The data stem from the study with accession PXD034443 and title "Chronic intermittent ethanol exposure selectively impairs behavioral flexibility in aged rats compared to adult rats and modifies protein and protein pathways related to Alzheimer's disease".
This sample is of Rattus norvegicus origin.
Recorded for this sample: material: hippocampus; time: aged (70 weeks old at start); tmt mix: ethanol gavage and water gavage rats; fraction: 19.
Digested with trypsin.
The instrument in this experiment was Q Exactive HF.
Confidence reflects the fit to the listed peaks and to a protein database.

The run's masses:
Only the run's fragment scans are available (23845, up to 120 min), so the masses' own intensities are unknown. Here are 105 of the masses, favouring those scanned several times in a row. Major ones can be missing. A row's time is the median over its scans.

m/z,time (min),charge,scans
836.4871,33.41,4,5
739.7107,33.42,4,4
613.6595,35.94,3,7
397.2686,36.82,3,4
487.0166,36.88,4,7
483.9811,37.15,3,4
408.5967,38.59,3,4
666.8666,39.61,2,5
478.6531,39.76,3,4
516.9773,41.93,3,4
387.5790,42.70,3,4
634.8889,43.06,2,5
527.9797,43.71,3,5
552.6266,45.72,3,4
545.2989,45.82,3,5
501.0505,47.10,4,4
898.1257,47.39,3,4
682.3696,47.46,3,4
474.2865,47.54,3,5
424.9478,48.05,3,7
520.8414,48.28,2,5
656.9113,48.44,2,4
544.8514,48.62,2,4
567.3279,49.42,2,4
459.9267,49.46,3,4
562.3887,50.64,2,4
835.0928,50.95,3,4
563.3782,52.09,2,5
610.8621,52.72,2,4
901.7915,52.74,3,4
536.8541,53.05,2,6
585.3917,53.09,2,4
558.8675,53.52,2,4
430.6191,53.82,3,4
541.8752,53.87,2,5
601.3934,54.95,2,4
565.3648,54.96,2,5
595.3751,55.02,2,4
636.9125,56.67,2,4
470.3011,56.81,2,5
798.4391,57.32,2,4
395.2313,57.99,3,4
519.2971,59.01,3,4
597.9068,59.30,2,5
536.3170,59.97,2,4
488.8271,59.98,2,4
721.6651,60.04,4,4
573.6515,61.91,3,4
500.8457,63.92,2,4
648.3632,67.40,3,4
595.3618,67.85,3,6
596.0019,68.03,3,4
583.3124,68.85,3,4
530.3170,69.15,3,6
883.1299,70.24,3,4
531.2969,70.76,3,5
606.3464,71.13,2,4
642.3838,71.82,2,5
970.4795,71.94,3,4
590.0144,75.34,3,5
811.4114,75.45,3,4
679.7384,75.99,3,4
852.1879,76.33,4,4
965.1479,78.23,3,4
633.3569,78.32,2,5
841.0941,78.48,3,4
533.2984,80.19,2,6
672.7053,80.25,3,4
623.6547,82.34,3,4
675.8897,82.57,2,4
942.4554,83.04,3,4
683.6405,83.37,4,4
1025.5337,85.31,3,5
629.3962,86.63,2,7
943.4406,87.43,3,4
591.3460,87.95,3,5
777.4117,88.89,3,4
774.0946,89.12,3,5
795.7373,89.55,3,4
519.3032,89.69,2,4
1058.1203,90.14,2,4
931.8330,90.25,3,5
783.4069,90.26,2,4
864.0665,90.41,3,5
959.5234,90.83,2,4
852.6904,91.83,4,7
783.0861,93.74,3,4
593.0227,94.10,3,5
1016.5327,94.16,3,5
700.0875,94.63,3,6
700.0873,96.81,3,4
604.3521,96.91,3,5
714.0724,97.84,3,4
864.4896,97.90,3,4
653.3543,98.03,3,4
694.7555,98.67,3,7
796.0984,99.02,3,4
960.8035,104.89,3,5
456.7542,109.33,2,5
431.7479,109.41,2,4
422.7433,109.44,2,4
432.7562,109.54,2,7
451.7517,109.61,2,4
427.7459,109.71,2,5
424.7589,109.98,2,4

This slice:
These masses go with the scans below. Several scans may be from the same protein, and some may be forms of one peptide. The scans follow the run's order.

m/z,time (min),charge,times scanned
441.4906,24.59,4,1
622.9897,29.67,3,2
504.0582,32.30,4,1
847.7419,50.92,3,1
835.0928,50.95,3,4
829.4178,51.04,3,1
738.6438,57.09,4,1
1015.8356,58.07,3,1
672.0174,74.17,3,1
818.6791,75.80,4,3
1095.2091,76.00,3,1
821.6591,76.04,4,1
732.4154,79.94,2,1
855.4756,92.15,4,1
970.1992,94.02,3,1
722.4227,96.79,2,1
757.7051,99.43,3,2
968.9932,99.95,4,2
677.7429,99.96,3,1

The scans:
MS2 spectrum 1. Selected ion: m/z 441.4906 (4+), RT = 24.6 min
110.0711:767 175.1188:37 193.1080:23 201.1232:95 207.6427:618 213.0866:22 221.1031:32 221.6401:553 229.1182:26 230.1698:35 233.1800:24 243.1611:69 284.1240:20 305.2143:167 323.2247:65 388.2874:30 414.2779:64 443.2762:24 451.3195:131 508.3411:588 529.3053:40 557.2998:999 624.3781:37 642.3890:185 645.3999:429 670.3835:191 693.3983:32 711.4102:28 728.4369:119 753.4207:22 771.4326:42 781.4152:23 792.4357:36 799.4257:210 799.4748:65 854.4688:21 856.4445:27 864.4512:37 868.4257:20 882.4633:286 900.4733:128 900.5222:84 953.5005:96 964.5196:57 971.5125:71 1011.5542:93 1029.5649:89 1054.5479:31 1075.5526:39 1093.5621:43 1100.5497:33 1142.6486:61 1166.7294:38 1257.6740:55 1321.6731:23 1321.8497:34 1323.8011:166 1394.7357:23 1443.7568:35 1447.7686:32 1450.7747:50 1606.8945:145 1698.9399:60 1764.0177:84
Top candidate: [TMTpro]-HDLETAM[Oxidation]HGK[TMTpro]
Confidence: confident, 99%
Protein: CAP-Gly domain-containing linker protein 2 (Clip2, O55156)
Fragment matches: 557.2998 [b2], 110.0711 [imm. H], 508.3411 [y2], 221.6401 [b1++], 645.3999 [y3], 882.4633 [b5-H2O], 799.4257 [b4], 670.3835 [b3], 642.3890 [a3], 305.2143 [tag ion], 451.3195 [y1], 900.4733 [b5], 728.4369 [y4-CH4SO], 953.5005 [b6-H2O], 201.1232 [internal-DL-CO], 1029.5649 [y7-CH4SO], 900.5222 [y6-CH4SO], 971.5125 [b6], 799.4748 [y5-CH4SO], 414.2779 [a1], 1142.6486 [y8-CH4SO], 964.5196 [y6], 1257.6740 [y9-CH4SO], 1093.5621 [y7], 771.4326 [a4], 529.3053 [a2], 1075.5526 [y7-H2O], 792.4357 [y4], 1054.5479 [b7-CH4SO], 229.1182 [internal-DL], 781.4152 [b4-H2O], 1321.6731 [y9]

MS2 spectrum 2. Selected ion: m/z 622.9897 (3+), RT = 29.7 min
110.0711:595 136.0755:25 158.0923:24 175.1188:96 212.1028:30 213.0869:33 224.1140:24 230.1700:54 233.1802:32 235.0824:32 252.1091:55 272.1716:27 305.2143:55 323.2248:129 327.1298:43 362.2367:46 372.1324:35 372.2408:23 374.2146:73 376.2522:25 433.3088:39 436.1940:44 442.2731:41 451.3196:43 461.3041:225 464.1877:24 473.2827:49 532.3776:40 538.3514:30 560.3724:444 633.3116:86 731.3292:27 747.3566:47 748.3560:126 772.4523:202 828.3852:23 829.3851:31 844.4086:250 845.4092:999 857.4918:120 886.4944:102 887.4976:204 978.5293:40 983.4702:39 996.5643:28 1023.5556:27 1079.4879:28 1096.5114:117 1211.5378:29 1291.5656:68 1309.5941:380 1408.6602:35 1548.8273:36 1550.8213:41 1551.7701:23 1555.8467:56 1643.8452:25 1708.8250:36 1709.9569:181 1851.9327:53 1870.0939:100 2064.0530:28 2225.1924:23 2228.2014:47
Top candidate: [TMTpro]-GVVPDNHPNC[Carbamidomethyl]VGAAR
Confidence: confident, 99%
Protein: 2-hydroxyacyl-CoA lyase 1 (Hacl1, Q8CHM7)
Fragment matches: 110.0711 [imm. H], 560.3724 [b3], 844.4086 [y8], 461.3041 [b2], 772.4523 [b5], 886.4944 [b6], 175.1188 [y1], 633.3116 [y6], 374.2146 [y4], 305.2143 [tag ion], 473.2827 [y5], 747.3566 [y7], 362.2367 [b1], 327.1298 [internal-PDN], 532.3776 [a3], 433.3088 [a2], 372.1324 [internal-PNC[Carbamidomethyl]], 1023.5556 [b7], 464.1877 [internal-PDNH], 158.0923 [y1-NH3]

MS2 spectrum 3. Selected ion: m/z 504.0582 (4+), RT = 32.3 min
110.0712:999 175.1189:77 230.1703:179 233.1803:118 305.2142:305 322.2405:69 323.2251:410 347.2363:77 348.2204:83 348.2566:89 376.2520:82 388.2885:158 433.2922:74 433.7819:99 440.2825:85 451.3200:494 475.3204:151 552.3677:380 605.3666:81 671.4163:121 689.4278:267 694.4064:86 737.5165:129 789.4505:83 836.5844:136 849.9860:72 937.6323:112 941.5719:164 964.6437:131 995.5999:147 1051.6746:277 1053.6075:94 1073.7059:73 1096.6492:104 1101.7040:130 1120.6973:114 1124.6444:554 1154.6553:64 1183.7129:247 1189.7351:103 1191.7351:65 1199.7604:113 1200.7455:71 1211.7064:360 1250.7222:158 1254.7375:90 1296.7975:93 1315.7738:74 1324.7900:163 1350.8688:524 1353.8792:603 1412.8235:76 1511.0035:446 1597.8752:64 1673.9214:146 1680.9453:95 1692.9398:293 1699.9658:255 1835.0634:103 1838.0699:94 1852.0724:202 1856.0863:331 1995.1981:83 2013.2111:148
Top candidate: [TMTpro]-K[TMTpro]VTNC[Carbamidomethyl]LHTK[TMTpro]
Confidence: confident, 99%
Protein: RCC1 and BTB domain-containing protein 1 (Rcbtb1, A6KHE8)
Fragment matches: 110.0712 [imm. H], 451.3200 [y1], 552.3677 [y2], 1211.7064 [b5], 305.2142 [tag ion], 1051.6746 [b4], 689.4278 [y3], 1183.7129 [a5], 1324.7900 [b6], 2013.2111 [prec], 836.5844 [b2], 737.5165 [b1], 671.4163 [y3-H2O], 937.6323 [b3], 1296.7975 [a6]

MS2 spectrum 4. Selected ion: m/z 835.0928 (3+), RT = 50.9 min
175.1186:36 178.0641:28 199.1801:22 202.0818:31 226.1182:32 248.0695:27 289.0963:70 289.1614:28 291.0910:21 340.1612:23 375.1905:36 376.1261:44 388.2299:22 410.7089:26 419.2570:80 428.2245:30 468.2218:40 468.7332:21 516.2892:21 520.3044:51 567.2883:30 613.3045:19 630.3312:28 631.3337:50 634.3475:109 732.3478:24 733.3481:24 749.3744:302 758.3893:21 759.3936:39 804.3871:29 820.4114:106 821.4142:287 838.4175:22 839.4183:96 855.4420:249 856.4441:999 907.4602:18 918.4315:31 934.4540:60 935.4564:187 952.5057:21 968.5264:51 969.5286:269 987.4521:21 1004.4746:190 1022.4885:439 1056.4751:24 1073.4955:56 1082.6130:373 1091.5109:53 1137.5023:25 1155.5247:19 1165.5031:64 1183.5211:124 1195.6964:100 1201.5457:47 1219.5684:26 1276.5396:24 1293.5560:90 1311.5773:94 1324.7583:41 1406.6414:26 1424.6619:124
Top candidate: [TMTpro]-NTNDANSC[Carbamidomethyl]QIIIPQNQVNR
Confidence: confident, 99%
Protein: Rab GDP dissociation inhibitor alpha (Gdi1, P50398) (or a close relative)
Fragment matches: 749.3744 [b4], 855.4420 [y7], 935.4564 [y16++], 634.3475 [b3], 820.4114 [b5], 419.2570 [b1], 934.4540 [b6], 968.5264 [y8], 520.3044 [b2], 376.1261 [internal-SC[Carbamidomethyl]Q], 468.2218 [internal-PQNQ], 175.1186 [y1], 567.2883 [internal-PQNQV], 428.2245 [y7++], 289.1614 [y2], 630.3312 [y5], 732.3478 [b4-NH3], 340.1612 [internal-PQN], 838.4175 [y7-NH3], 388.2299 [y3], 516.2892 [y4], 758.3893 [y6], 613.3045 [y5-NH3]

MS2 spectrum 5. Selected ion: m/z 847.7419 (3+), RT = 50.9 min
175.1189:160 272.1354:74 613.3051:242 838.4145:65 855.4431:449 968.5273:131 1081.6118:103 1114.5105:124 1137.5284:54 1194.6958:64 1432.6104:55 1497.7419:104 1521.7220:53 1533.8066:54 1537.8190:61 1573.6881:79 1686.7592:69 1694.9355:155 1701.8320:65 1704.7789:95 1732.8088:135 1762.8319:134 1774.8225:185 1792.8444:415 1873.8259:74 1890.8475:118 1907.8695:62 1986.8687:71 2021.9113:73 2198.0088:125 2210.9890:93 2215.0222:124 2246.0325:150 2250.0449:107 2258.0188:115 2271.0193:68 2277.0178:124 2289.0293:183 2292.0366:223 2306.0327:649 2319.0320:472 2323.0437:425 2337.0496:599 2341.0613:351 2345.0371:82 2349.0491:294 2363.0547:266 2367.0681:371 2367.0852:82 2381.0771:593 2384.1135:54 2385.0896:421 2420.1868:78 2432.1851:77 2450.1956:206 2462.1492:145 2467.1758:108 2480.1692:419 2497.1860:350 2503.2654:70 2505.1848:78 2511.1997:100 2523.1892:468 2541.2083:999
Top candidate: [TMTpro]-NTNDANSC[Carbamidomethyl]QIIIPQNQVNR plus a calcium ion in place of two protons (+37.947 Da), site not determined
Confidence: tentative, 40%
Runners-up: something else [tentative, 60%]
Protein: Rab GDP dissociation inhibitor alpha (Gdi1, P50398) (or a close relative), if the peptide is right
Fragment matches: 2541.2083 [prec], 855.4431 [y7], 613.3051 [y5-NH3], 175.1189 [y1], 968.5273 [y8], 1890.8475 [y16-NH3], 1081.6118 [y9], 2367.0852 [b18], 1573.6881 [b11], 272.1354 [y2-NH3], 2021.9113 [y17], 838.4145 [y7-NH3], 1194.6958 [y10], 1907.8695 [y16]

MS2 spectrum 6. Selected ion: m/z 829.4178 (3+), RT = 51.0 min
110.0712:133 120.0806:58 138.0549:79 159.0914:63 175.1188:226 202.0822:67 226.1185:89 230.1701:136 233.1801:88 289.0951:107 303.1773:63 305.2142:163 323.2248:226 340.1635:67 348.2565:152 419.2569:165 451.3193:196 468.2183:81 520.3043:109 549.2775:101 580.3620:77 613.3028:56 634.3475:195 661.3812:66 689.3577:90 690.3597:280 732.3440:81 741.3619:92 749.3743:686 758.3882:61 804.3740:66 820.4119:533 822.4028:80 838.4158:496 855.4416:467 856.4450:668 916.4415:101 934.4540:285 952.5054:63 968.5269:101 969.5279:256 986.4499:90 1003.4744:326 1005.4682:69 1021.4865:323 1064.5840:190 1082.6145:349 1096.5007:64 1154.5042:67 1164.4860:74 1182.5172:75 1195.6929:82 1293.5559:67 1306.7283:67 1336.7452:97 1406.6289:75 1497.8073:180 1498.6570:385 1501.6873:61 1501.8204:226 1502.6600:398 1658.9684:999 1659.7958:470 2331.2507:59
Top candidate: not identified

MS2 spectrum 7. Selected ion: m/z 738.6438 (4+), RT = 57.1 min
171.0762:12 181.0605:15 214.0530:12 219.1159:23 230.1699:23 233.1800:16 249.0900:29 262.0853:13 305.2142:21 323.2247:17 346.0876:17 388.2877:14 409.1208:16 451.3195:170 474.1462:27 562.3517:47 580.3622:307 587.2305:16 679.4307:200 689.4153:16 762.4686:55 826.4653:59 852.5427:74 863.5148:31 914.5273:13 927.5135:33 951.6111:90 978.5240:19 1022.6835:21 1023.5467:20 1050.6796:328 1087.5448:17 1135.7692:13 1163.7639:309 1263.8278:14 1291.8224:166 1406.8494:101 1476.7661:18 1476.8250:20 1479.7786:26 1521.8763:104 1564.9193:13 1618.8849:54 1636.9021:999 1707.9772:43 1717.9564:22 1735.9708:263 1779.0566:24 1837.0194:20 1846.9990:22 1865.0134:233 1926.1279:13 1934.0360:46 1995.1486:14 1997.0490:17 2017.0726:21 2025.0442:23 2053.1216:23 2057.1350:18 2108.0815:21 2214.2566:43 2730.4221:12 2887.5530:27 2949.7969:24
Top candidate: [TMTpro]-K[TMTpro]DVVIQDDDVEC[Carbamidomethyl]TM[Oxidation]VEK[TMTpro]
Confidence: confident, 99%
Protein: Protein kinase C alpha type (Prkca, P05696) (or a close relative)
Fragment matches: 1636.9021 [b9], 1050.6796 [b4], 1163.7639 [b5], 580.3622 [y2], 1735.9708 [b10], 1865.0134 [b11], 679.4307 [y3], 451.3195 [y1], 1291.8224 [b6], 1521.8763 [b8], 1406.8494 [b7], 951.6111 [b3], 852.5427 [b2], 826.4653 [y4], 762.4686 [y4-CH4SO], 1618.8849 [b9-H2O], 562.3517 [y2-H2O], 1707.9772 [a10], 927.5135 [y5], 863.5148 [y5-CH4SO], 249.0900 [internal-TM[Oxidation]], 474.1462 [internal-QDDD], 2025.0442 [b12], 1717.9564 [b10-H2O], 1846.9990 [b11-H2O], 305.2142 [tag ion], 2108.0815 [b13-H2O], 1022.6835 [a4], 1023.5467 [y6-CH4SO], 1837.0194 [a11], 1997.0490 [a12], 346.0876 [internal-DDD], 1087.5448 [y6], 409.1208 [internal-C[Carbamidomethyl]TM[Oxidation]], 1263.8278 [a6], 1135.7692 [a5], 262.0853 [internal-C[Carbamidomethyl]T]

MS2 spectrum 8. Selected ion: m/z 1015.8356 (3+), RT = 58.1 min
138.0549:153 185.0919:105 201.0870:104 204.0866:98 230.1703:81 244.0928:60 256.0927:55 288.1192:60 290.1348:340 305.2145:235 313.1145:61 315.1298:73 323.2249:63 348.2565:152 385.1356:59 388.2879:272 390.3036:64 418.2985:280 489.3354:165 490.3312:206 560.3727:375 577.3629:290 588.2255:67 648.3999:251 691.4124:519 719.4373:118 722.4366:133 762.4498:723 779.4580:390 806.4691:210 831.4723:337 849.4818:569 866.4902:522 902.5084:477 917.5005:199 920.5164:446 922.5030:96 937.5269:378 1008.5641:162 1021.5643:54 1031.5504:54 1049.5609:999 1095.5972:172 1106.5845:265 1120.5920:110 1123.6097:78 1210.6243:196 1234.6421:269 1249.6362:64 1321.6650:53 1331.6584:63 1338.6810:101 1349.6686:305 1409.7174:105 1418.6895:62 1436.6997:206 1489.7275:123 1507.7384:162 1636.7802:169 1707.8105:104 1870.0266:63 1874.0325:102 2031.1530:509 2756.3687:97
Top candidate: [TMTpro]-IAAMASAEGQDSAEAQDSAASGK[TMTpro]PSS
Confidence: confident, 99%
Protein: Large ribosomal subunit protein mL64 (Gadd45gip1, Q5XJW2)
Fragment matches: 1049.5609 [b8], 762.4498 [b5], 849.4818 [b6], 866.4902 [y6], 691.4124 [b4], 902.5084 [b7-H2O], 920.5164 [b7], 779.4580 [y5], 937.5269 [y7], 560.3727 [b3], 290.1348 [y3], 831.4723 [b6-H2O], 1349.6686 [b11], 577.3629 [internal-SGK[TMTpro]], 418.2985 [b1], 1234.6421 [b10], 1106.5845 [b9], 648.3999 [internal-ASGK[TMTpro]], 305.2145 [tag ion], 1436.6997 [b12], 490.3312 [internal-GK[TMTpro]], 1210.6243 [y10], 1095.5972 [y9], 1636.7802 [b14], 489.3354 [b2], 1507.7384 [b13], 1008.5641 [y8], 722.4366 [y4], 1489.7275 [b13-H2O], 185.0919 [internal-PS], 1409.7174 [y12], 1707.8105 [b15], 201.0870 [internal-AE], 1338.6810 [y11], 2756.3687 [b23], 315.1298 [internal-EGQ], 390.3036 [a1], 1331.6584 [b11-H2O], 1418.6895 [b12-H2O], 244.0928 [internal-QD], 288.1192 [internal-SAE], 1031.5504 [b8-H2O], 1021.5643 [a8], 1321.6650 [y11-NH3]

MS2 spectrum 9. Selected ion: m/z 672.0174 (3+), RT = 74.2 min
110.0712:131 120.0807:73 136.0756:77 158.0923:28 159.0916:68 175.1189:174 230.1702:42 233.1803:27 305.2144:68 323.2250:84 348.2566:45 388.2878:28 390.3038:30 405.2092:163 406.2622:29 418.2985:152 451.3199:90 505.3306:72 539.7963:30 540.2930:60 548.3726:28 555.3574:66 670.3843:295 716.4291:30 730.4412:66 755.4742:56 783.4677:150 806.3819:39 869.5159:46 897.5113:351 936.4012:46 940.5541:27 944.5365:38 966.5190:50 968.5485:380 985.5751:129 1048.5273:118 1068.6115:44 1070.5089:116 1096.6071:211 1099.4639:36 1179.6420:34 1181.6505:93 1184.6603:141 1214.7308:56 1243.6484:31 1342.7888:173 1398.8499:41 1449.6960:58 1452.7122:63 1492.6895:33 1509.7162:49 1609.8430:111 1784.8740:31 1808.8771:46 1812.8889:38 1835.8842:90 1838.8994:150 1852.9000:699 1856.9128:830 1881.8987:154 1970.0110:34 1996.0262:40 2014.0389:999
Top candidate: [TMTpro]-TVPNIDAGSIISDTER with a sodium ion in place of a proton (+21.982 Da) (unlocalised)
Confidence: tentative, 40%
Runners-up: something else [tentative, 60%]
Protein: Neurobeachin (Nbea, A0A8I6AB61), if the peptide is right
Fragment matches: 2014.0389 [prec], 175.1189 [y1], 405.2092 [y3], 1048.5273 [y10], 1609.8430 [b13], 505.3306 [b2], 305.2144 [tag ion], 966.5190 [b6], 1509.7162 [y14], 1492.6895 [y14-NH3], 716.4291 [b4], 406.2622 [b1], 158.0923 [y1-NH3]

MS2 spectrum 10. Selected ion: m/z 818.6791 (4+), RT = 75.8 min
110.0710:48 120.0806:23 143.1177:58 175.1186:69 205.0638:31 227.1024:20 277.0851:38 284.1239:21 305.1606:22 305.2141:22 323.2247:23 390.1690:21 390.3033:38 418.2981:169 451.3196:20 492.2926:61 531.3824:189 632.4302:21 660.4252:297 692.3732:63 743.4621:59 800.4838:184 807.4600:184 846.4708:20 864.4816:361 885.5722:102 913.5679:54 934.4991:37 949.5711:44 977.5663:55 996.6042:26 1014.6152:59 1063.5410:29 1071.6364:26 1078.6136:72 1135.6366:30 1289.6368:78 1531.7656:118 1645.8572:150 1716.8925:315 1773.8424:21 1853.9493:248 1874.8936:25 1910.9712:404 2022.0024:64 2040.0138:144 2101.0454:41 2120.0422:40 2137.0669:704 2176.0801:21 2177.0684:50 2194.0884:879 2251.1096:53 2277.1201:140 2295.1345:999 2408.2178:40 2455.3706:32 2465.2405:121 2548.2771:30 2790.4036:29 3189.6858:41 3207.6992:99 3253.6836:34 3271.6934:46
Top candidate: [TMTpro]-ILEM[Oxidation]GITGPEGHALSRPEELEAEAVFR
Confidence: confident, 99%
Protein: Dihydropyrimidinase-related protein 1 (Crmp1, Q62950)
Fragment matches: 2295.1345 [y21], 2194.0884 [y20], 2137.0669 [y19], 1910.9712 [y17], 864.4816 [b5], 1716.8925 [y15], 660.4252 [b3], 1853.9493 [y16], 531.3824 [b2], 800.4838 [b5-CH4SO], 807.4600 [b4], 418.2981 [b1], 1645.8572 [y14], 2040.0138 [y18], 2277.1201 [y21-H2O], 2465.2405 [y23], 1289.6368 [y11], 1078.6136 [b7], 175.1186 [y1], 2022.0024 [y18-H2O], 692.3732 [y6], 492.2926 [y4], 1014.6152 [b7-CH4SO], 743.4621 [b4-CH4SO], 977.5663 [b6], 913.5679 [b6-CH4SO], 2177.0684 [y20-NH3], 110.0710 [imm. H], 3271.6934 [prec], 949.5711 [a6], 2120.0422 [y19-NH3], 2408.2178 [y22], 277.0851 [internal-EM[Oxidation]], 390.3033 [a1], 934.4991 [y8], 205.0638 [internal-M[Oxidation]G], 2548.2771 [y24-CH4SO], 1135.6366 [b8], 2790.4036 [y26-CH4SO], 1063.5410 [y9], 1071.6364 [b8-CH4SO], 120.0806 [imm. F], 305.2141 [tag ion], 305.1606 [y2-NH3], 632.4302 [a3], 390.1690 [internal-LEM[Oxidation]], 284.1239 [internal-GPE], 2176.0801 [y20-H2O], 846.4708 [b5-H2O], 227.1024 [internal-PE]

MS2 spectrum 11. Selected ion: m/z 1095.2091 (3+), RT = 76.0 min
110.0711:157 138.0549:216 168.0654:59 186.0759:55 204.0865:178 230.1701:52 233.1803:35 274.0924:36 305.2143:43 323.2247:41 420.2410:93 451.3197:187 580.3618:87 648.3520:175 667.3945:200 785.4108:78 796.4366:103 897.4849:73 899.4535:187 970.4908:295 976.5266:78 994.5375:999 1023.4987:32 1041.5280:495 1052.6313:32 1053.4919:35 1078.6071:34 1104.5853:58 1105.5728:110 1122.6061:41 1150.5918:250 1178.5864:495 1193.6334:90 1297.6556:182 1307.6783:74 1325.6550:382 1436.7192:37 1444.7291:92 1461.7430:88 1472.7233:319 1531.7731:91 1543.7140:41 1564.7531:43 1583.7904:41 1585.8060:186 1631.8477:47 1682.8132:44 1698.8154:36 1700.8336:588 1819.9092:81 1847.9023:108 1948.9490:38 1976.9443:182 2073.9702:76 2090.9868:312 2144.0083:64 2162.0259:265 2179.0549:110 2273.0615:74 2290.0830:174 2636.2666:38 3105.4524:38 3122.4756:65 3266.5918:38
Top candidate: [TMTpro]-DIDHNAAHFFLDFENAQPTESEK[TMTpro]
Confidence: confident, 99%
Protein: Similar to 0910001A06Rik protein (Predicted), isoform CRA_b (Cyrib, A6HRP7)
Fragment matches: 994.5375 [y6], 1700.8336 [b12], 1178.5864 [b8], 1041.5280 [b7], 1325.6550 [b9], 1472.7233 [b10], 2090.9868 [b15], 970.4908 [b6], 2162.0259 [b16], 1150.5918 [a8], 667.3945 [y3], 451.3197 [y1], 899.4535 [b5], 1585.8060 [b11], 1976.9443 [b14], 1297.6556 [a9], 648.3520 [b3], 2290.0830 [b17], 110.0711 [imm. H], 1105.5728 [y7-NH3], 1847.9023 [b13], 796.4366 [y4], 420.2410 [b1], 1444.7291 [a10], 1193.6334 [y8], 580.3618 [y2], 1819.9092 [a13], 785.4108 [b4], 976.5266 [y6-H2O], 2073.9702 [b15-NH3], 1307.6783 [y9], 2273.0615 [b17-NH3], 897.4849 [y5], 2144.0083 [b16-H2O], 1104.5853 [y7-H2O], 1682.8132 [b12-H2O], 305.2143 [tag ion], 1583.7904 [y11], 2636.2666 [y20], 1948.9490 [a14], 1436.7192 [y10], 1698.8154 [y12]

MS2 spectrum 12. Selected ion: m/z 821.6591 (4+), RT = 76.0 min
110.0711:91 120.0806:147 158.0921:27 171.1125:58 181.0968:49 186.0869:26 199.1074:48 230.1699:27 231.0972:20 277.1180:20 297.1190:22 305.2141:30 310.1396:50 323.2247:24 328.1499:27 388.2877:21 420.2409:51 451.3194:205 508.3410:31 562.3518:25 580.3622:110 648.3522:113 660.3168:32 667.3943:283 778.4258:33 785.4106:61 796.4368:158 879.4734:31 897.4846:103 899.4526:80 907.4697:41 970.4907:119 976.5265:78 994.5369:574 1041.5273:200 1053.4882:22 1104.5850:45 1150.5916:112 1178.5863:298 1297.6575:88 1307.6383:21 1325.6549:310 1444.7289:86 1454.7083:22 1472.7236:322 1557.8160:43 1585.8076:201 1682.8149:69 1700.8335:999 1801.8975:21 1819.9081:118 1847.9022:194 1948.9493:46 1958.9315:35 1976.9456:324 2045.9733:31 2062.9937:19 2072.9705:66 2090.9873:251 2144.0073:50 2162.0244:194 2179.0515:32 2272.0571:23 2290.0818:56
The same neutral mass as scan 11, in a different charge state and at about the same time. The peaks in common include that scan's b16, b17, y1, y2, y3, y4, y5 and y6.
Top candidate: [TMTpro]-DIDHNAAHFFLDFENAQPTESEK[TMTpro]
Confidence: confident, 99%
Protein: Similar to 0910001A06Rik protein (Predicted), isoform CRA_b (Cyrib, A6HRP7)
Fragment matches: 1700.8335 [b12], 994.5369 [y6], 1976.9456 [b14], 1472.7236 [b10], 1325.6549 [b9], 1178.5863 [b8], 667.3943 [y3], 2090.9873 [b15], 451.3194 [y1], 1585.8076 [b11], 1041.5273 [b7], 2162.0244 [b16], 1847.9022 [b13], 796.4368 [y4], 120.0806 [imm. F], 970.4907 [b6], 1819.9081 [a13], 648.3522 [b3], 1150.5916 [a8], 580.3622 [y2], 897.4846 [y5], 110.0711 [imm. H], 1297.6575 [a9], 1444.7289 [a10], 899.4526 [b5], 976.5265 [y6-H2O], 1682.8149 [b12-H2O], 2072.9705 [b15-H2O], 785.4106 [b4], 171.1125 [internal-PT-CO], 2290.0818 [b17], 420.2409 [b1], 2144.0073 [b16-H2O], 310.1396 [internal-PTE-H2O], 181.0968 [internal-PT-H2O], 199.1074 [internal-PT], 1948.9493 [a14], 1104.5850 [y7-H2O], 1557.8160 [a11], 778.4258 [y4-H2O], 879.4734 [y5-H2O], 305.2141 [tag ion], 328.1499 [internal-PTE], 158.0921 [internal-NA-CO], 186.0869 [internal-NA], 562.3518 [y2-H2O], 2272.0571 [b17-H2O], 1454.7083 [b10-H2O], 1307.6383 [b9-H2O], 231.0972 [internal-TE], 277.1180 [internal-FE], 2062.9937 [a15]

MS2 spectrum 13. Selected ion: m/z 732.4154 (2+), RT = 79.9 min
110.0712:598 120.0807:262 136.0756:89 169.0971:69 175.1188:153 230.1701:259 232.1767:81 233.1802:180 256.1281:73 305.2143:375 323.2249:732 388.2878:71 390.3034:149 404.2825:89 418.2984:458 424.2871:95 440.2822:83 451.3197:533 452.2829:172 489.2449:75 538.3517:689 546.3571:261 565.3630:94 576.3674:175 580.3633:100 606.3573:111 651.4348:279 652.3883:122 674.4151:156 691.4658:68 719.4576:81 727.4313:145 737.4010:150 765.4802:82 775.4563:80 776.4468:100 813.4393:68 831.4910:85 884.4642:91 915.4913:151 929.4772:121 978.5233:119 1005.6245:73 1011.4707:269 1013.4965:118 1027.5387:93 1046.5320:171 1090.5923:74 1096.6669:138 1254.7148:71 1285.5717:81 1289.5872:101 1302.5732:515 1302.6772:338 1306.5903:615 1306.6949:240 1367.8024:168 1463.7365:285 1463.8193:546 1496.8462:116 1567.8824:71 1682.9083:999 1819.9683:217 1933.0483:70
Top candidate: [TMTpro]-LMGMFEK[TMTpro]
Confidence: confident, 99%
Protein: Rab GDP dissociation inhibitor alpha (Gdi1, P50398)
Fragment matches: 1463.8193 [prec], 451.3197 [y1], 418.2984 [b1], 305.2143 [tag ion], 120.0807 [imm. F], 1046.5320 [y6], 915.4913 [y5], 737.4010 [b4], 390.3034 [a1], 727.4313 [y3], 606.3573 [b3], 580.3633 [y2], 884.4642 [b5]

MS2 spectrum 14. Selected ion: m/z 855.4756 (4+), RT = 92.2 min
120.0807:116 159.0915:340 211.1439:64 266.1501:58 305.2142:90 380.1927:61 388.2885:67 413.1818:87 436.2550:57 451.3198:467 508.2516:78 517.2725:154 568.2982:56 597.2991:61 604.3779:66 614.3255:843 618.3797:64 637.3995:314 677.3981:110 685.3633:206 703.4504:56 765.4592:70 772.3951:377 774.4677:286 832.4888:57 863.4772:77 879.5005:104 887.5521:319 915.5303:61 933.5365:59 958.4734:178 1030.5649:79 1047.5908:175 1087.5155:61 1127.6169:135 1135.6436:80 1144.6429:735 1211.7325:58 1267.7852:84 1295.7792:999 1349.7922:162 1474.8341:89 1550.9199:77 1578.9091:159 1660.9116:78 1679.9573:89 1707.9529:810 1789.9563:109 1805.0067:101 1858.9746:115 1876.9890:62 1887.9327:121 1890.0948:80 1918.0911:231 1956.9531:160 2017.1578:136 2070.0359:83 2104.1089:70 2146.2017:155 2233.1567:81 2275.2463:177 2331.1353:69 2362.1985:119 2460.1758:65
Top candidate: [TMTpro]-MLQWK[TMTpro]PWEPLVEEPPANQWK[TMTpro]
Confidence: confident, 99%
Protein: NADH dehydrogenase [ubiquinone] 1 alpha subcomplex subunit 5 (Ndufa5, Q63362)
Fragment matches: 1295.7792 [b5], 1707.9529 [b8], 1144.6429 [y7], 451.3198 [y1], 159.0915 [imm. W], 637.3995 [y2], 1918.0911 [b10], 2275.2463 [b13], 1047.5908 [y6], 1578.9091 [b7], 2146.2017 [b12], 2017.1578 [b11], 1127.6169 [y7-NH3], 677.3981 [b3], 879.5005 [y4], 1805.0067 [b9], 305.2142 [tag ion], 1679.9573 [a8], 413.1818 [internal-PWE], 1267.7852 [a5], 1890.0948 [a10], 1030.5649 [y6-NH3], 508.2516 [internal-PPANQ], 863.4772 [b4], 1550.9199 [a7], 765.4592 [y3], 211.1439 [internal-PL], 380.1927 [internal-PPAN], 266.1501 [internal-PPA], 436.2550 [b1], 568.2982 [internal-PLVEE]

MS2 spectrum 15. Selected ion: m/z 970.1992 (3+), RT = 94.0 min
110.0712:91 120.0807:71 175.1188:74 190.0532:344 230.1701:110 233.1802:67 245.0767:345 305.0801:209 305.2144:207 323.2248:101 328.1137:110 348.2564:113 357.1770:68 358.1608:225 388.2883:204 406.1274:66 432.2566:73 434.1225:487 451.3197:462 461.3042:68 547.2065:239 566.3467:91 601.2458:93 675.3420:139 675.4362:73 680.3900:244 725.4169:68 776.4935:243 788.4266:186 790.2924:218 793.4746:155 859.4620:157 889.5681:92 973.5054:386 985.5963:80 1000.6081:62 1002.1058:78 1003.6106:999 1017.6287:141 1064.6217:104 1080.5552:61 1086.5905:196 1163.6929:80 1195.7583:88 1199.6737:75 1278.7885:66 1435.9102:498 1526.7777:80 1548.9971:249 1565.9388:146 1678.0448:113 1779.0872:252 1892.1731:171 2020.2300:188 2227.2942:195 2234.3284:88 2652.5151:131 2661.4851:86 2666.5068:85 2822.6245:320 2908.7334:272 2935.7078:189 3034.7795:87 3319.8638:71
Top candidate: [Acetyl]-M[Oxidation]DELQDVQLTEIK[TMTpro]PLLNDK[TMTpro]
Confidence: confident, 99%
Protein: Protein NDRG3 (Ndrg3, Q6AYR2)
Fragment matches: 1003.6106 [y6], 1435.9102 [y7], 434.1225 [b3], 451.3197 [y1], 245.0767 [internal-DE], 190.0532 [b1], 1779.0872 [y10], 1548.9971 [y8], 680.3900 [y3], 547.2065 [b4], 358.1608 [internal-DEL], 790.2924 [b6], 305.0801 [b2], 305.2144 [tag ion], 2020.2300 [y12], 1892.1731 [y11], 793.4746 [y4], 1678.0448 [y9], 566.3467 [y2], 2234.3284 [y14], 985.5963 [y6-H2O], 1002.1058 [y12-NH3++], 675.4362 [internal-EIK[TMTpro]], 357.1770 [internal-LQD], 406.1274 [a3]

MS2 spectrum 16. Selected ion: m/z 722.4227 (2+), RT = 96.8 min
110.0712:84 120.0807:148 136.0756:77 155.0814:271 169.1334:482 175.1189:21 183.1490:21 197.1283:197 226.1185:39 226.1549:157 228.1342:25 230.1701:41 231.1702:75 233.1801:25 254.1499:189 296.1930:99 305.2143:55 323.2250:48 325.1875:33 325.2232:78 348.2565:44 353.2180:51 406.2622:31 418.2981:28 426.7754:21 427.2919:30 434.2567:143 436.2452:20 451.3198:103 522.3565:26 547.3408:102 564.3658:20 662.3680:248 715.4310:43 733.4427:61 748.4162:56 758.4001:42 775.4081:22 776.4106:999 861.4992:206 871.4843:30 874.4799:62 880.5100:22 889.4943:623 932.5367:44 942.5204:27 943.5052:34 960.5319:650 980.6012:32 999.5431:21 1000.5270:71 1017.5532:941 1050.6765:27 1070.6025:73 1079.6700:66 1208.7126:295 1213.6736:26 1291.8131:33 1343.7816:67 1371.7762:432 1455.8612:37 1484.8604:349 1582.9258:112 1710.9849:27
Top candidate: [TMTpro]-EIDNLAGPVVL
Confidence: confident, 99%
Protein: Neurobeachin (Nbea, A0A8I6AB61)
Fragment matches: 776.4106 [b4], 1017.5532 [b7], 960.5319 [b6], 889.4943 [b5], 169.1334 [internal-PV-CO], 155.0814 [internal-GP], 662.3680 [b3], 861.4992 [a5], 197.1283 [internal-PV], 254.1499 [internal-GPV], 434.2567 [b1], 547.3408 [b2], 231.1702 [y2], 1000.5270 [b7-NH3], 748.4162 [a4], 305.2143 [tag ion], 353.2180 [internal-GPVV], 932.5367 [a6], 758.4001 [b4-H2O], 226.1185 [internal-AGP], 943.5052 [b6-NH3], 325.1875 [internal-AGPV], 406.2622 [a1], 871.4843 [b5-H2O], 427.2919 [y4], 942.5204 [b6-H2O], 1213.6736 [b9], 228.1342 [internal-NL], 999.5431 [b7-H2O]

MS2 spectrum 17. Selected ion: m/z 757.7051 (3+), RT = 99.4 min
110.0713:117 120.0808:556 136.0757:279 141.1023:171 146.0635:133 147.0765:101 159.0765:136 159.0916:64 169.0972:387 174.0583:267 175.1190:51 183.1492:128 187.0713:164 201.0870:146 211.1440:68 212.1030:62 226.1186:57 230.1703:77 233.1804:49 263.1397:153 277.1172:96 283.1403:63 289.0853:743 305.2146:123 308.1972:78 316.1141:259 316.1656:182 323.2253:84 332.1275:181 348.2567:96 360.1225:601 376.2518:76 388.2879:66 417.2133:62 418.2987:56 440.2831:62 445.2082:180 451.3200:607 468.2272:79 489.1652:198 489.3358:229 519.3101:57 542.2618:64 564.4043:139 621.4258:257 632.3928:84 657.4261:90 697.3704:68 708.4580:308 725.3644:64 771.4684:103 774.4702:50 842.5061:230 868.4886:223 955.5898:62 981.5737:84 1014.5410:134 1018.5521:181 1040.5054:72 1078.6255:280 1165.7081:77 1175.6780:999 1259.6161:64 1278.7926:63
Top candidate: [Acetyl]-MDAEYPAFEPPLC[Carbamidomethyl]SGLK[TMTpro]
Confidence: confident, 99%
Protein: Transmembrane protein 181 (Tmem181, A0ABK0LKI7)
Fragment matches: 1175.6780 [y8], 289.0853 [b2], 451.3200 [y1], 360.1225 [b3], 120.0808 [imm. F], 169.0972 [internal-PA], 708.4580 [y4], 1078.6255 [y7], 136.0757 [imm. Y], 174.0583 [b1], 316.1141 [internal-DAE], 621.4258 [y3], 868.4886 [y5], 489.1652 [b4], 316.1656 [internal-PAF], 332.1275 [a3], 445.2082 [internal-PAFE], 141.1023 [internal-PA-CO], 187.0713 [internal-DA], 201.0870 [internal-AE], 564.4043 [y2], 159.0765 [internal-DA-CO], 146.0635 [a1], 183.1492 [internal-PL-CO], 305.2146 [tag ion], 277.1172 [internal-FE], 981.5737 [y6], 468.2272 [internal-PPLC[Carbamidomethyl]], 308.1972 [internal-PPL], 211.1440 [internal-PL], 542.2618 [internal-PAFEP]

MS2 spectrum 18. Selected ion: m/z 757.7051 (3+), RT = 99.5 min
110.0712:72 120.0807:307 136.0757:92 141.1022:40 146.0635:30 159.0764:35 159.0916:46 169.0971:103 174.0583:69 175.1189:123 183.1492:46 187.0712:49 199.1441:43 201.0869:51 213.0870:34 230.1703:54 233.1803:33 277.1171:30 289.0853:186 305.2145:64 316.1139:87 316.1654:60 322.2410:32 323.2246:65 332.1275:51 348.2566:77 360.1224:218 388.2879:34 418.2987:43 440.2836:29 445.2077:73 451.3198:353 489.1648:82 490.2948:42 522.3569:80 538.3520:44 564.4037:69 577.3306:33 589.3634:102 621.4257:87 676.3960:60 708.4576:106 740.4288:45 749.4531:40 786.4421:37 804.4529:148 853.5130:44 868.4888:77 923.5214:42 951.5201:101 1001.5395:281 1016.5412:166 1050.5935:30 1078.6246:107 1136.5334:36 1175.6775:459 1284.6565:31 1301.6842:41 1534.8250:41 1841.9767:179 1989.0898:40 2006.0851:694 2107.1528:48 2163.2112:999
Same precursor as scan 17 and at about the same time. Shared peaks include scan 17's b4, y1, y2, y3, y4, y5, y7 and y8.
Top candidate: [Acetyl]-MDAEYPAFEPPLC[Carbamidomethyl]SGLK[TMTpro]
Confidence: confident, 99%
Protein: Transmembrane protein 181 (Tmem181, A0ABK0LKI7)
Fragment matches: 1175.6775 [y8], 451.3198 [y1], 120.0807 [imm. F], 360.1224 [b3], 289.0853 [b2], 1078.6246 [y7], 708.4576 [y4], 136.0757 [imm. Y], 621.4257 [y3], 316.1139 [internal-DAE], 489.1648 [b4], 868.4888 [y5], 445.2077 [internal-PAFE], 174.0583 [b1], 564.4037 [y2], 305.2145 [tag ion], 316.1654 [internal-PAF], 332.1275 [a3], 146.0635 [a1]

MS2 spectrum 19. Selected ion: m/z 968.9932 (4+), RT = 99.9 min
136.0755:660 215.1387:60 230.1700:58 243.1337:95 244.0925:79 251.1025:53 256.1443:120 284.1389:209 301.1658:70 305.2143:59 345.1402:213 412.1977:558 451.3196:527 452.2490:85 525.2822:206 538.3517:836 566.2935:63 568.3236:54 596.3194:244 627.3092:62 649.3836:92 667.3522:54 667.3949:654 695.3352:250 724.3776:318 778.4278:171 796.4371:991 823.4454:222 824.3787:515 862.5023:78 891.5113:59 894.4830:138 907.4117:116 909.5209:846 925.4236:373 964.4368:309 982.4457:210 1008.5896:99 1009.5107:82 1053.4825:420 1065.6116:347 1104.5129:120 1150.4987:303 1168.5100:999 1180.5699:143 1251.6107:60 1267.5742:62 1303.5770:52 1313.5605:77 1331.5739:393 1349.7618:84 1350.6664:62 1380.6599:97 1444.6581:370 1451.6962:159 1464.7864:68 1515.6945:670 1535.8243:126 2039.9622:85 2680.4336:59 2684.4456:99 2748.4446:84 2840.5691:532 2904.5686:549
Top candidate: [TMTpro]-M[Oxidation]NEETGADYLAPWQLAQVADGGGLGVIEESK[TMTpro]
Confidence: confident, 99%
Protein: Prostaglandin reductase 2 (Ptgr2, Q5BK81)
Fragment matches: 1168.5100 [b8], 796.4371 [y4], 909.5209 [y5], 538.3517 [y2], 1515.6945 [b11], 136.0755 [imm. Y], 667.3949 [y3], 412.1977 [internal-PWQ], 451.3196 [y1], 824.3787 [b4], 1053.4825 [b7], 1331.5739 [b9], 925.4236 [b5], 1444.6581 [b10], 1065.6116 [y7], 724.3776 [y12-NH3++], 964.4368 [b6-H2O], 1150.4987 [b8-H2O], 695.3352 [b3], 596.3194 [internal-PWQLA], 345.1402 [internal-TGAD], 982.4457 [b6], 284.1389 [internal-PW], 525.2822 [internal-PWQL], 778.4278 [y4-H2O], 1451.6962 [b11-CH4SO], 1535.8243 [y13], 256.1443 [internal-PW-CO], 1104.5129 [b8-CH4SO], 907.4117 [b5-H2O], 1008.5896 [y6], 1380.6599 [b10-CH4SO], 243.1337 [internal-IE], 649.3836 [y3-H2O], 452.2490 [b1], 2039.9622 [b15], 1349.7618 [y11], 244.0925 [internal-NE], 1313.5605 [b9-H2O], 1464.7864 [y12], 566.2935 [b2], 1267.5742 [b9-CH4SO], 215.1387 [internal-IE-CO], 305.2143 [tag ion], 891.5113 [y5-H2O], 1303.5770 [a9]

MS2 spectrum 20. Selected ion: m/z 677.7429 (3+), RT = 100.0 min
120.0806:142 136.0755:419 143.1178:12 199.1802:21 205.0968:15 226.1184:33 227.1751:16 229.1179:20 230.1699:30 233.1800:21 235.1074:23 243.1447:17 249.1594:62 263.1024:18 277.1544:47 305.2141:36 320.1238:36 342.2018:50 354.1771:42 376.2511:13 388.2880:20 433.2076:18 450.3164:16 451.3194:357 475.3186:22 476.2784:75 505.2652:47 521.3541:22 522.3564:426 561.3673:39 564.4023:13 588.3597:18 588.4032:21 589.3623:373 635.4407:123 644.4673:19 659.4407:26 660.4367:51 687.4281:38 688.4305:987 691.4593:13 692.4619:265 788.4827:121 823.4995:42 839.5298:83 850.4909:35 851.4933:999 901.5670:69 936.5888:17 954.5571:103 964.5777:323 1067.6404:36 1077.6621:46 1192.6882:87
Top candidate: [TMTpro]-GNLVYIIDFGLAK[TMTpro]
Confidence: confident, 99%
Protein: Casein kinase I isoform delta (Csnk1d, Q06486)
Fragment matches: 851.4933 [b5], 688.4305 [b4], 522.3564 [y2], 136.0755 [imm. Y], 589.3623 [b3], 451.3194 [y1], 964.5777 [b6], 692.4619 [y4], 120.0806 [imm. F], 635.4407 [y3], 954.5571 [y6], 1192.6882 [b8], 839.5298 [y5], 476.2784 [b2], 249.1594 [internal-YI-CO], 660.4367 [a4], 342.2018 [internal-IID], 277.1544 [internal-YI], 505.2652 [internal-YIID], 1077.6621 [b7], 823.4995 [a5], 561.3673 [a3], 1067.6404 [y7], 320.1238 [internal-DFG], 305.2141 [tag ion], 235.1074 [internal-DF-CO], 199.1802 [internal-II-CO], 229.1179 [internal-ID], 433.2076 [internal-IDFG], 263.1024 [internal-DF], 936.5888 [a6], 227.1751 [internal-II], 205.0968 [internal-FG]

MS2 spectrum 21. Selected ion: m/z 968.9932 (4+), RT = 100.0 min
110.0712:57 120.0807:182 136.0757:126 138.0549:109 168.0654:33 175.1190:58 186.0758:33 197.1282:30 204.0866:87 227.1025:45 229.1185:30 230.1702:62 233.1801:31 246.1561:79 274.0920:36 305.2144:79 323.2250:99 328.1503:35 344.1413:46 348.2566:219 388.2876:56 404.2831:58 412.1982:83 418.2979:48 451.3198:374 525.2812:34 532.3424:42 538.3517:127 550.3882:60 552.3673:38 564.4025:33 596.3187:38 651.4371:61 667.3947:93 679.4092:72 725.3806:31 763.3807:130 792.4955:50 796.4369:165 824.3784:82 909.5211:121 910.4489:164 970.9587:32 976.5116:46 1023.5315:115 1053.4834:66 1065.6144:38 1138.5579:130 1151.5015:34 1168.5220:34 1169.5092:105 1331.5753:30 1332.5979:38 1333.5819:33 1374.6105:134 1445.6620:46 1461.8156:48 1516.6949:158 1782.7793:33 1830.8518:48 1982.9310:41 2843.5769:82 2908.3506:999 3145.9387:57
Same precursor as scan 19 and at about the same time. The peaks in common include scan 19's b7, b9, y1, y2, y3, y4, y5 and y7.
Top candidate: [TMTpro]-M[Oxidation]NEETGADYLAPWQLAQVADGGGLGVIEESK[TMTpro]
Confidence: fairly confident, 90%
Protein: Prostaglandin reductase 2 (Ptgr2, Q5BK81)
Fragment matches: 451.3198 [y1], 796.4369 [y4], 538.3517 [y2], 136.0757 [imm. Y], 909.5211 [y5], 667.3947 [y3], 412.1982 [internal-PWQ], 824.3784 [b4], 305.2144 [tag ion], 1053.4834 [b7], 596.3187 [internal-PWQLA], 1065.6144 [y7], 525.2812 [internal-PWQL], 1331.5753 [b9]

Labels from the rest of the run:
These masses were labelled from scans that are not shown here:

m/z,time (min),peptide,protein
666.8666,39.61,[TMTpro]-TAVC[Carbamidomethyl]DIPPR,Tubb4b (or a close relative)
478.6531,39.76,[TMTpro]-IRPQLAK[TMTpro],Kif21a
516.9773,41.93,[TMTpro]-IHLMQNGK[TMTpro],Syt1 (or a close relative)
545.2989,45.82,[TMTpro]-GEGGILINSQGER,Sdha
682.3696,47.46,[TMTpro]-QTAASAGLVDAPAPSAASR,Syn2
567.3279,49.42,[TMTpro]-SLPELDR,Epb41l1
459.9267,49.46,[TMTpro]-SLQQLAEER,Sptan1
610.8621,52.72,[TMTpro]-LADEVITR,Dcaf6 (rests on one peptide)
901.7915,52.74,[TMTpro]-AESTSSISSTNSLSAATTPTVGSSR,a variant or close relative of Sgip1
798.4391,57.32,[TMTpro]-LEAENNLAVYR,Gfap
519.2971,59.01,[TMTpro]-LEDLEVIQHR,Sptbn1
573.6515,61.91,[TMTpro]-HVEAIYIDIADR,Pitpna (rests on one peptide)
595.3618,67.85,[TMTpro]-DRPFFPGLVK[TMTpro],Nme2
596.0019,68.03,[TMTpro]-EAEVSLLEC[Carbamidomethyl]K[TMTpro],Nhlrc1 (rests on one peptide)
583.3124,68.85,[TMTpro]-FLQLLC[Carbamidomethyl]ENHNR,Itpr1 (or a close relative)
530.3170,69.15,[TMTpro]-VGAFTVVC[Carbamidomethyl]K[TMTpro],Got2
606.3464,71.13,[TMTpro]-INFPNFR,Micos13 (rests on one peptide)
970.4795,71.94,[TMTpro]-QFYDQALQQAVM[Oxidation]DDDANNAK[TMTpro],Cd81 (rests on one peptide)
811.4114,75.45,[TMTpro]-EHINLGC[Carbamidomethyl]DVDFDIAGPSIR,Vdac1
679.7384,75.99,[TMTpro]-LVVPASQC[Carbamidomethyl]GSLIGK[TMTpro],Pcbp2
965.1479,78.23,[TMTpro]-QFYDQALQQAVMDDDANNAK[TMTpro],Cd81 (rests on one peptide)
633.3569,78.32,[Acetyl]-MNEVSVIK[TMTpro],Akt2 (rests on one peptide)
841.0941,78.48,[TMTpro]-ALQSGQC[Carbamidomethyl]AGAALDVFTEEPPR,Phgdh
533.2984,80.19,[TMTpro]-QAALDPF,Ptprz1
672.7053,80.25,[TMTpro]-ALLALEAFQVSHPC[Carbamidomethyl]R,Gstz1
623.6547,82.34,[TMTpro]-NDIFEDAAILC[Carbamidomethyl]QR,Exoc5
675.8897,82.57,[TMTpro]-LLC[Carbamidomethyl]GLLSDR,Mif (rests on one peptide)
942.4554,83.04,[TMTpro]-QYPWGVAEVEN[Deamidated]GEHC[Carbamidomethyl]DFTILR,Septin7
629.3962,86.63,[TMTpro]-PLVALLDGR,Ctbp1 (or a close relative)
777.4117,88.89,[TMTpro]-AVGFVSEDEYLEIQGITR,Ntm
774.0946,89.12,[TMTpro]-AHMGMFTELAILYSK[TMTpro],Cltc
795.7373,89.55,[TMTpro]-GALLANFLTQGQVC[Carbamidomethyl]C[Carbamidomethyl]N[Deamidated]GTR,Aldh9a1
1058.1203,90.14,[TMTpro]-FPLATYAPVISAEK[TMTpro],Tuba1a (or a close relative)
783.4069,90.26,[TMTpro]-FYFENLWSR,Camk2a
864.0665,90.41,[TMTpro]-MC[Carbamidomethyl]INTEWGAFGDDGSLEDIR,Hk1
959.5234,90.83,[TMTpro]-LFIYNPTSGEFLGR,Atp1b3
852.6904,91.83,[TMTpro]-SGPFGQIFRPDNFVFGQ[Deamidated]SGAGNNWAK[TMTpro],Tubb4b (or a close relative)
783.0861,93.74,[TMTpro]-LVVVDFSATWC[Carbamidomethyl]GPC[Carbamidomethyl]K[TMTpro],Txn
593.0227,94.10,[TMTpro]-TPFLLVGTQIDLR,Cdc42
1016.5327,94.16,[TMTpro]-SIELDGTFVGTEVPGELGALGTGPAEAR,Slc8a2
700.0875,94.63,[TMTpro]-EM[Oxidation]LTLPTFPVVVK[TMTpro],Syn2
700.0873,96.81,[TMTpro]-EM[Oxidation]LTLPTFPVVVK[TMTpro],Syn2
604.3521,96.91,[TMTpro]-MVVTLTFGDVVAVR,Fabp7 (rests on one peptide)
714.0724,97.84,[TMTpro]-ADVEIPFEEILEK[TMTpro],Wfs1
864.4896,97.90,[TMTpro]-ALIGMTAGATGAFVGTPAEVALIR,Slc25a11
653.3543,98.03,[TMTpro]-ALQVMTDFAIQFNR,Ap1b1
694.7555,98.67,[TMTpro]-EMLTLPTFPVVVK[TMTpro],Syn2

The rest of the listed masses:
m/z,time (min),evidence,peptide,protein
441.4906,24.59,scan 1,[TMTpro]-HDLETAM[Oxidation]HGK[TMTpro],Clip2
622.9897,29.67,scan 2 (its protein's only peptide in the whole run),[TMTpro]-GVVPDNHPNC[Carbamidomethyl]VGAAR,Hacl1 (rests on one peptide)
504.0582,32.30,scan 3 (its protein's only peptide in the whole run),[TMTpro]-K[TMTpro]VTNC[Carbamidomethyl]LHTK[TMTpro],Rcbtb1 (rests on one peptide)
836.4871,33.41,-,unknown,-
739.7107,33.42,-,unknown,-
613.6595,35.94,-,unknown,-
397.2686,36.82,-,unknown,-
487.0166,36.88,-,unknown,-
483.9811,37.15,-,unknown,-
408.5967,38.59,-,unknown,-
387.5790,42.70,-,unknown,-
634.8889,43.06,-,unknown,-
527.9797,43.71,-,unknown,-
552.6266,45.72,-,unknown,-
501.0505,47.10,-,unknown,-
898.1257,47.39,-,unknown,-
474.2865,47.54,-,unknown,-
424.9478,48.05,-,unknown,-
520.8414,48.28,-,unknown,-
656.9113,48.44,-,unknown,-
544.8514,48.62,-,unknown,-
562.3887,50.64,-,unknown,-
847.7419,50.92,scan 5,[TMTpro]-NTNDANSC[Carbamidomethyl]QIIIPQNQVNR with a calcium ion in place of two protons (+37.947 Da) (unlocalised) (only a guess),"Gdi1 (or a close relative), if the peptide is right"
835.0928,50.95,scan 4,[TMTpro]-NTNDANSC[Carbamidomethyl]QIIIPQNQVNR,Gdi1 (or a close relative)
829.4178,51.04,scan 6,unknown,-
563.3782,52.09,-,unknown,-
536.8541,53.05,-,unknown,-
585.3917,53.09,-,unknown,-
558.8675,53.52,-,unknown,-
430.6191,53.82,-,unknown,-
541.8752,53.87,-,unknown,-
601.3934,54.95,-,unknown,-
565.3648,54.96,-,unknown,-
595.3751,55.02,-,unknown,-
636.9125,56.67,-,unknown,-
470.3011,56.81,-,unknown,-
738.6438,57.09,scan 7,[TMTpro]-K[TMTpro]DVVIQDDDVEC[Carbamidomethyl]TM[Oxidation]VEK[TMTpro],Prkca (or a close relative)
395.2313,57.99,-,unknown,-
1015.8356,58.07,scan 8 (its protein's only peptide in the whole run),[TMTpro]-IAAMASAEGQDSAEAQDSAASGK[TMTpro]PSS,Gadd45gip1 (rests on one peptide)
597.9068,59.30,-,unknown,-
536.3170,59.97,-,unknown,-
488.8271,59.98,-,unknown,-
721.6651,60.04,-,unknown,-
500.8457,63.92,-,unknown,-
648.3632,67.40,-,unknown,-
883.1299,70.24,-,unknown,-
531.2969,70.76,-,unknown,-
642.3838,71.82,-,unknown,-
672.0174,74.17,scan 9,[TMTpro]-TVPNIDAGSIISDTER with a sodium ion in place of a proton (+21.982 Da); the site is not settled (only a guess),"Nbea, if the peptide is right"
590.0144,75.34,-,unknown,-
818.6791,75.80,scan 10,[TMTpro]-ILEM[Oxidation]GITGPEGHALSRPEELEAEAVFR,Crmp1
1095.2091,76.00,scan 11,[TMTpro]-DIDHNAAHFFLDFENAQPTESEK[TMTpro],Cyrib
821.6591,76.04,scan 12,[TMTpro]-DIDHNAAHFFLDFENAQPTESEK[TMTpro],Cyrib
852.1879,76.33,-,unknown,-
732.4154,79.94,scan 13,[TMTpro]-LMGMFEK[TMTpro],Gdi1
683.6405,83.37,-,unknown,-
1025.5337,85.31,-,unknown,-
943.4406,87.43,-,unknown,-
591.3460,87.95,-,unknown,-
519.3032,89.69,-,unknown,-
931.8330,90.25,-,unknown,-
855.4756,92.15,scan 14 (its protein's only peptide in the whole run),[TMTpro]-MLQWK[TMTpro]PWEPLVEEPPANQWK[TMTpro],Ndufa5 (rests on one peptide)
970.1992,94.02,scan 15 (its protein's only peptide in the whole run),[Acetyl]-M[Oxidation]DELQDVQLTEIK[TMTpro]PLLNDK[TMTpro],Ndrg3 (rests on one peptide)
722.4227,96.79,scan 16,[TMTpro]-EIDNLAGPVVL,Nbea
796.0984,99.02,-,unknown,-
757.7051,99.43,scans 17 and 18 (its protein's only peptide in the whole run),[Acetyl]-MDAEYPAFEPPLC[Carbamidomethyl]SGLK[TMTpro],Tmem181 (rests on one peptide)
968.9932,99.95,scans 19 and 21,[TMTpro]-M[Oxidation]NEETGADYLAPWQLAQVADGGGLGVIEESK[TMTpro],Ptgr2
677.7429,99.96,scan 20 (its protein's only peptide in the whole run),[TMTpro]-GNLVYIIDFGLAK[TMTpro],Csnk1d (rests on one peptide)
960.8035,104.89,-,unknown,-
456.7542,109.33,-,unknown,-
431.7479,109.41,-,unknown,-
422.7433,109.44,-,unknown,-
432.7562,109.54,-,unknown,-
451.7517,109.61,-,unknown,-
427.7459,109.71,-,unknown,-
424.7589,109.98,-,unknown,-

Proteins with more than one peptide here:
- Scans 4 and 13: 2 peptides of Rab GDP dissociation inhibitor alpha (Gdi1, P50398). These scans cover residues 131-137 and 310-328 of its 447 residues. 1 of the peptides could also come from a close relative. Scan 5 may belong here too.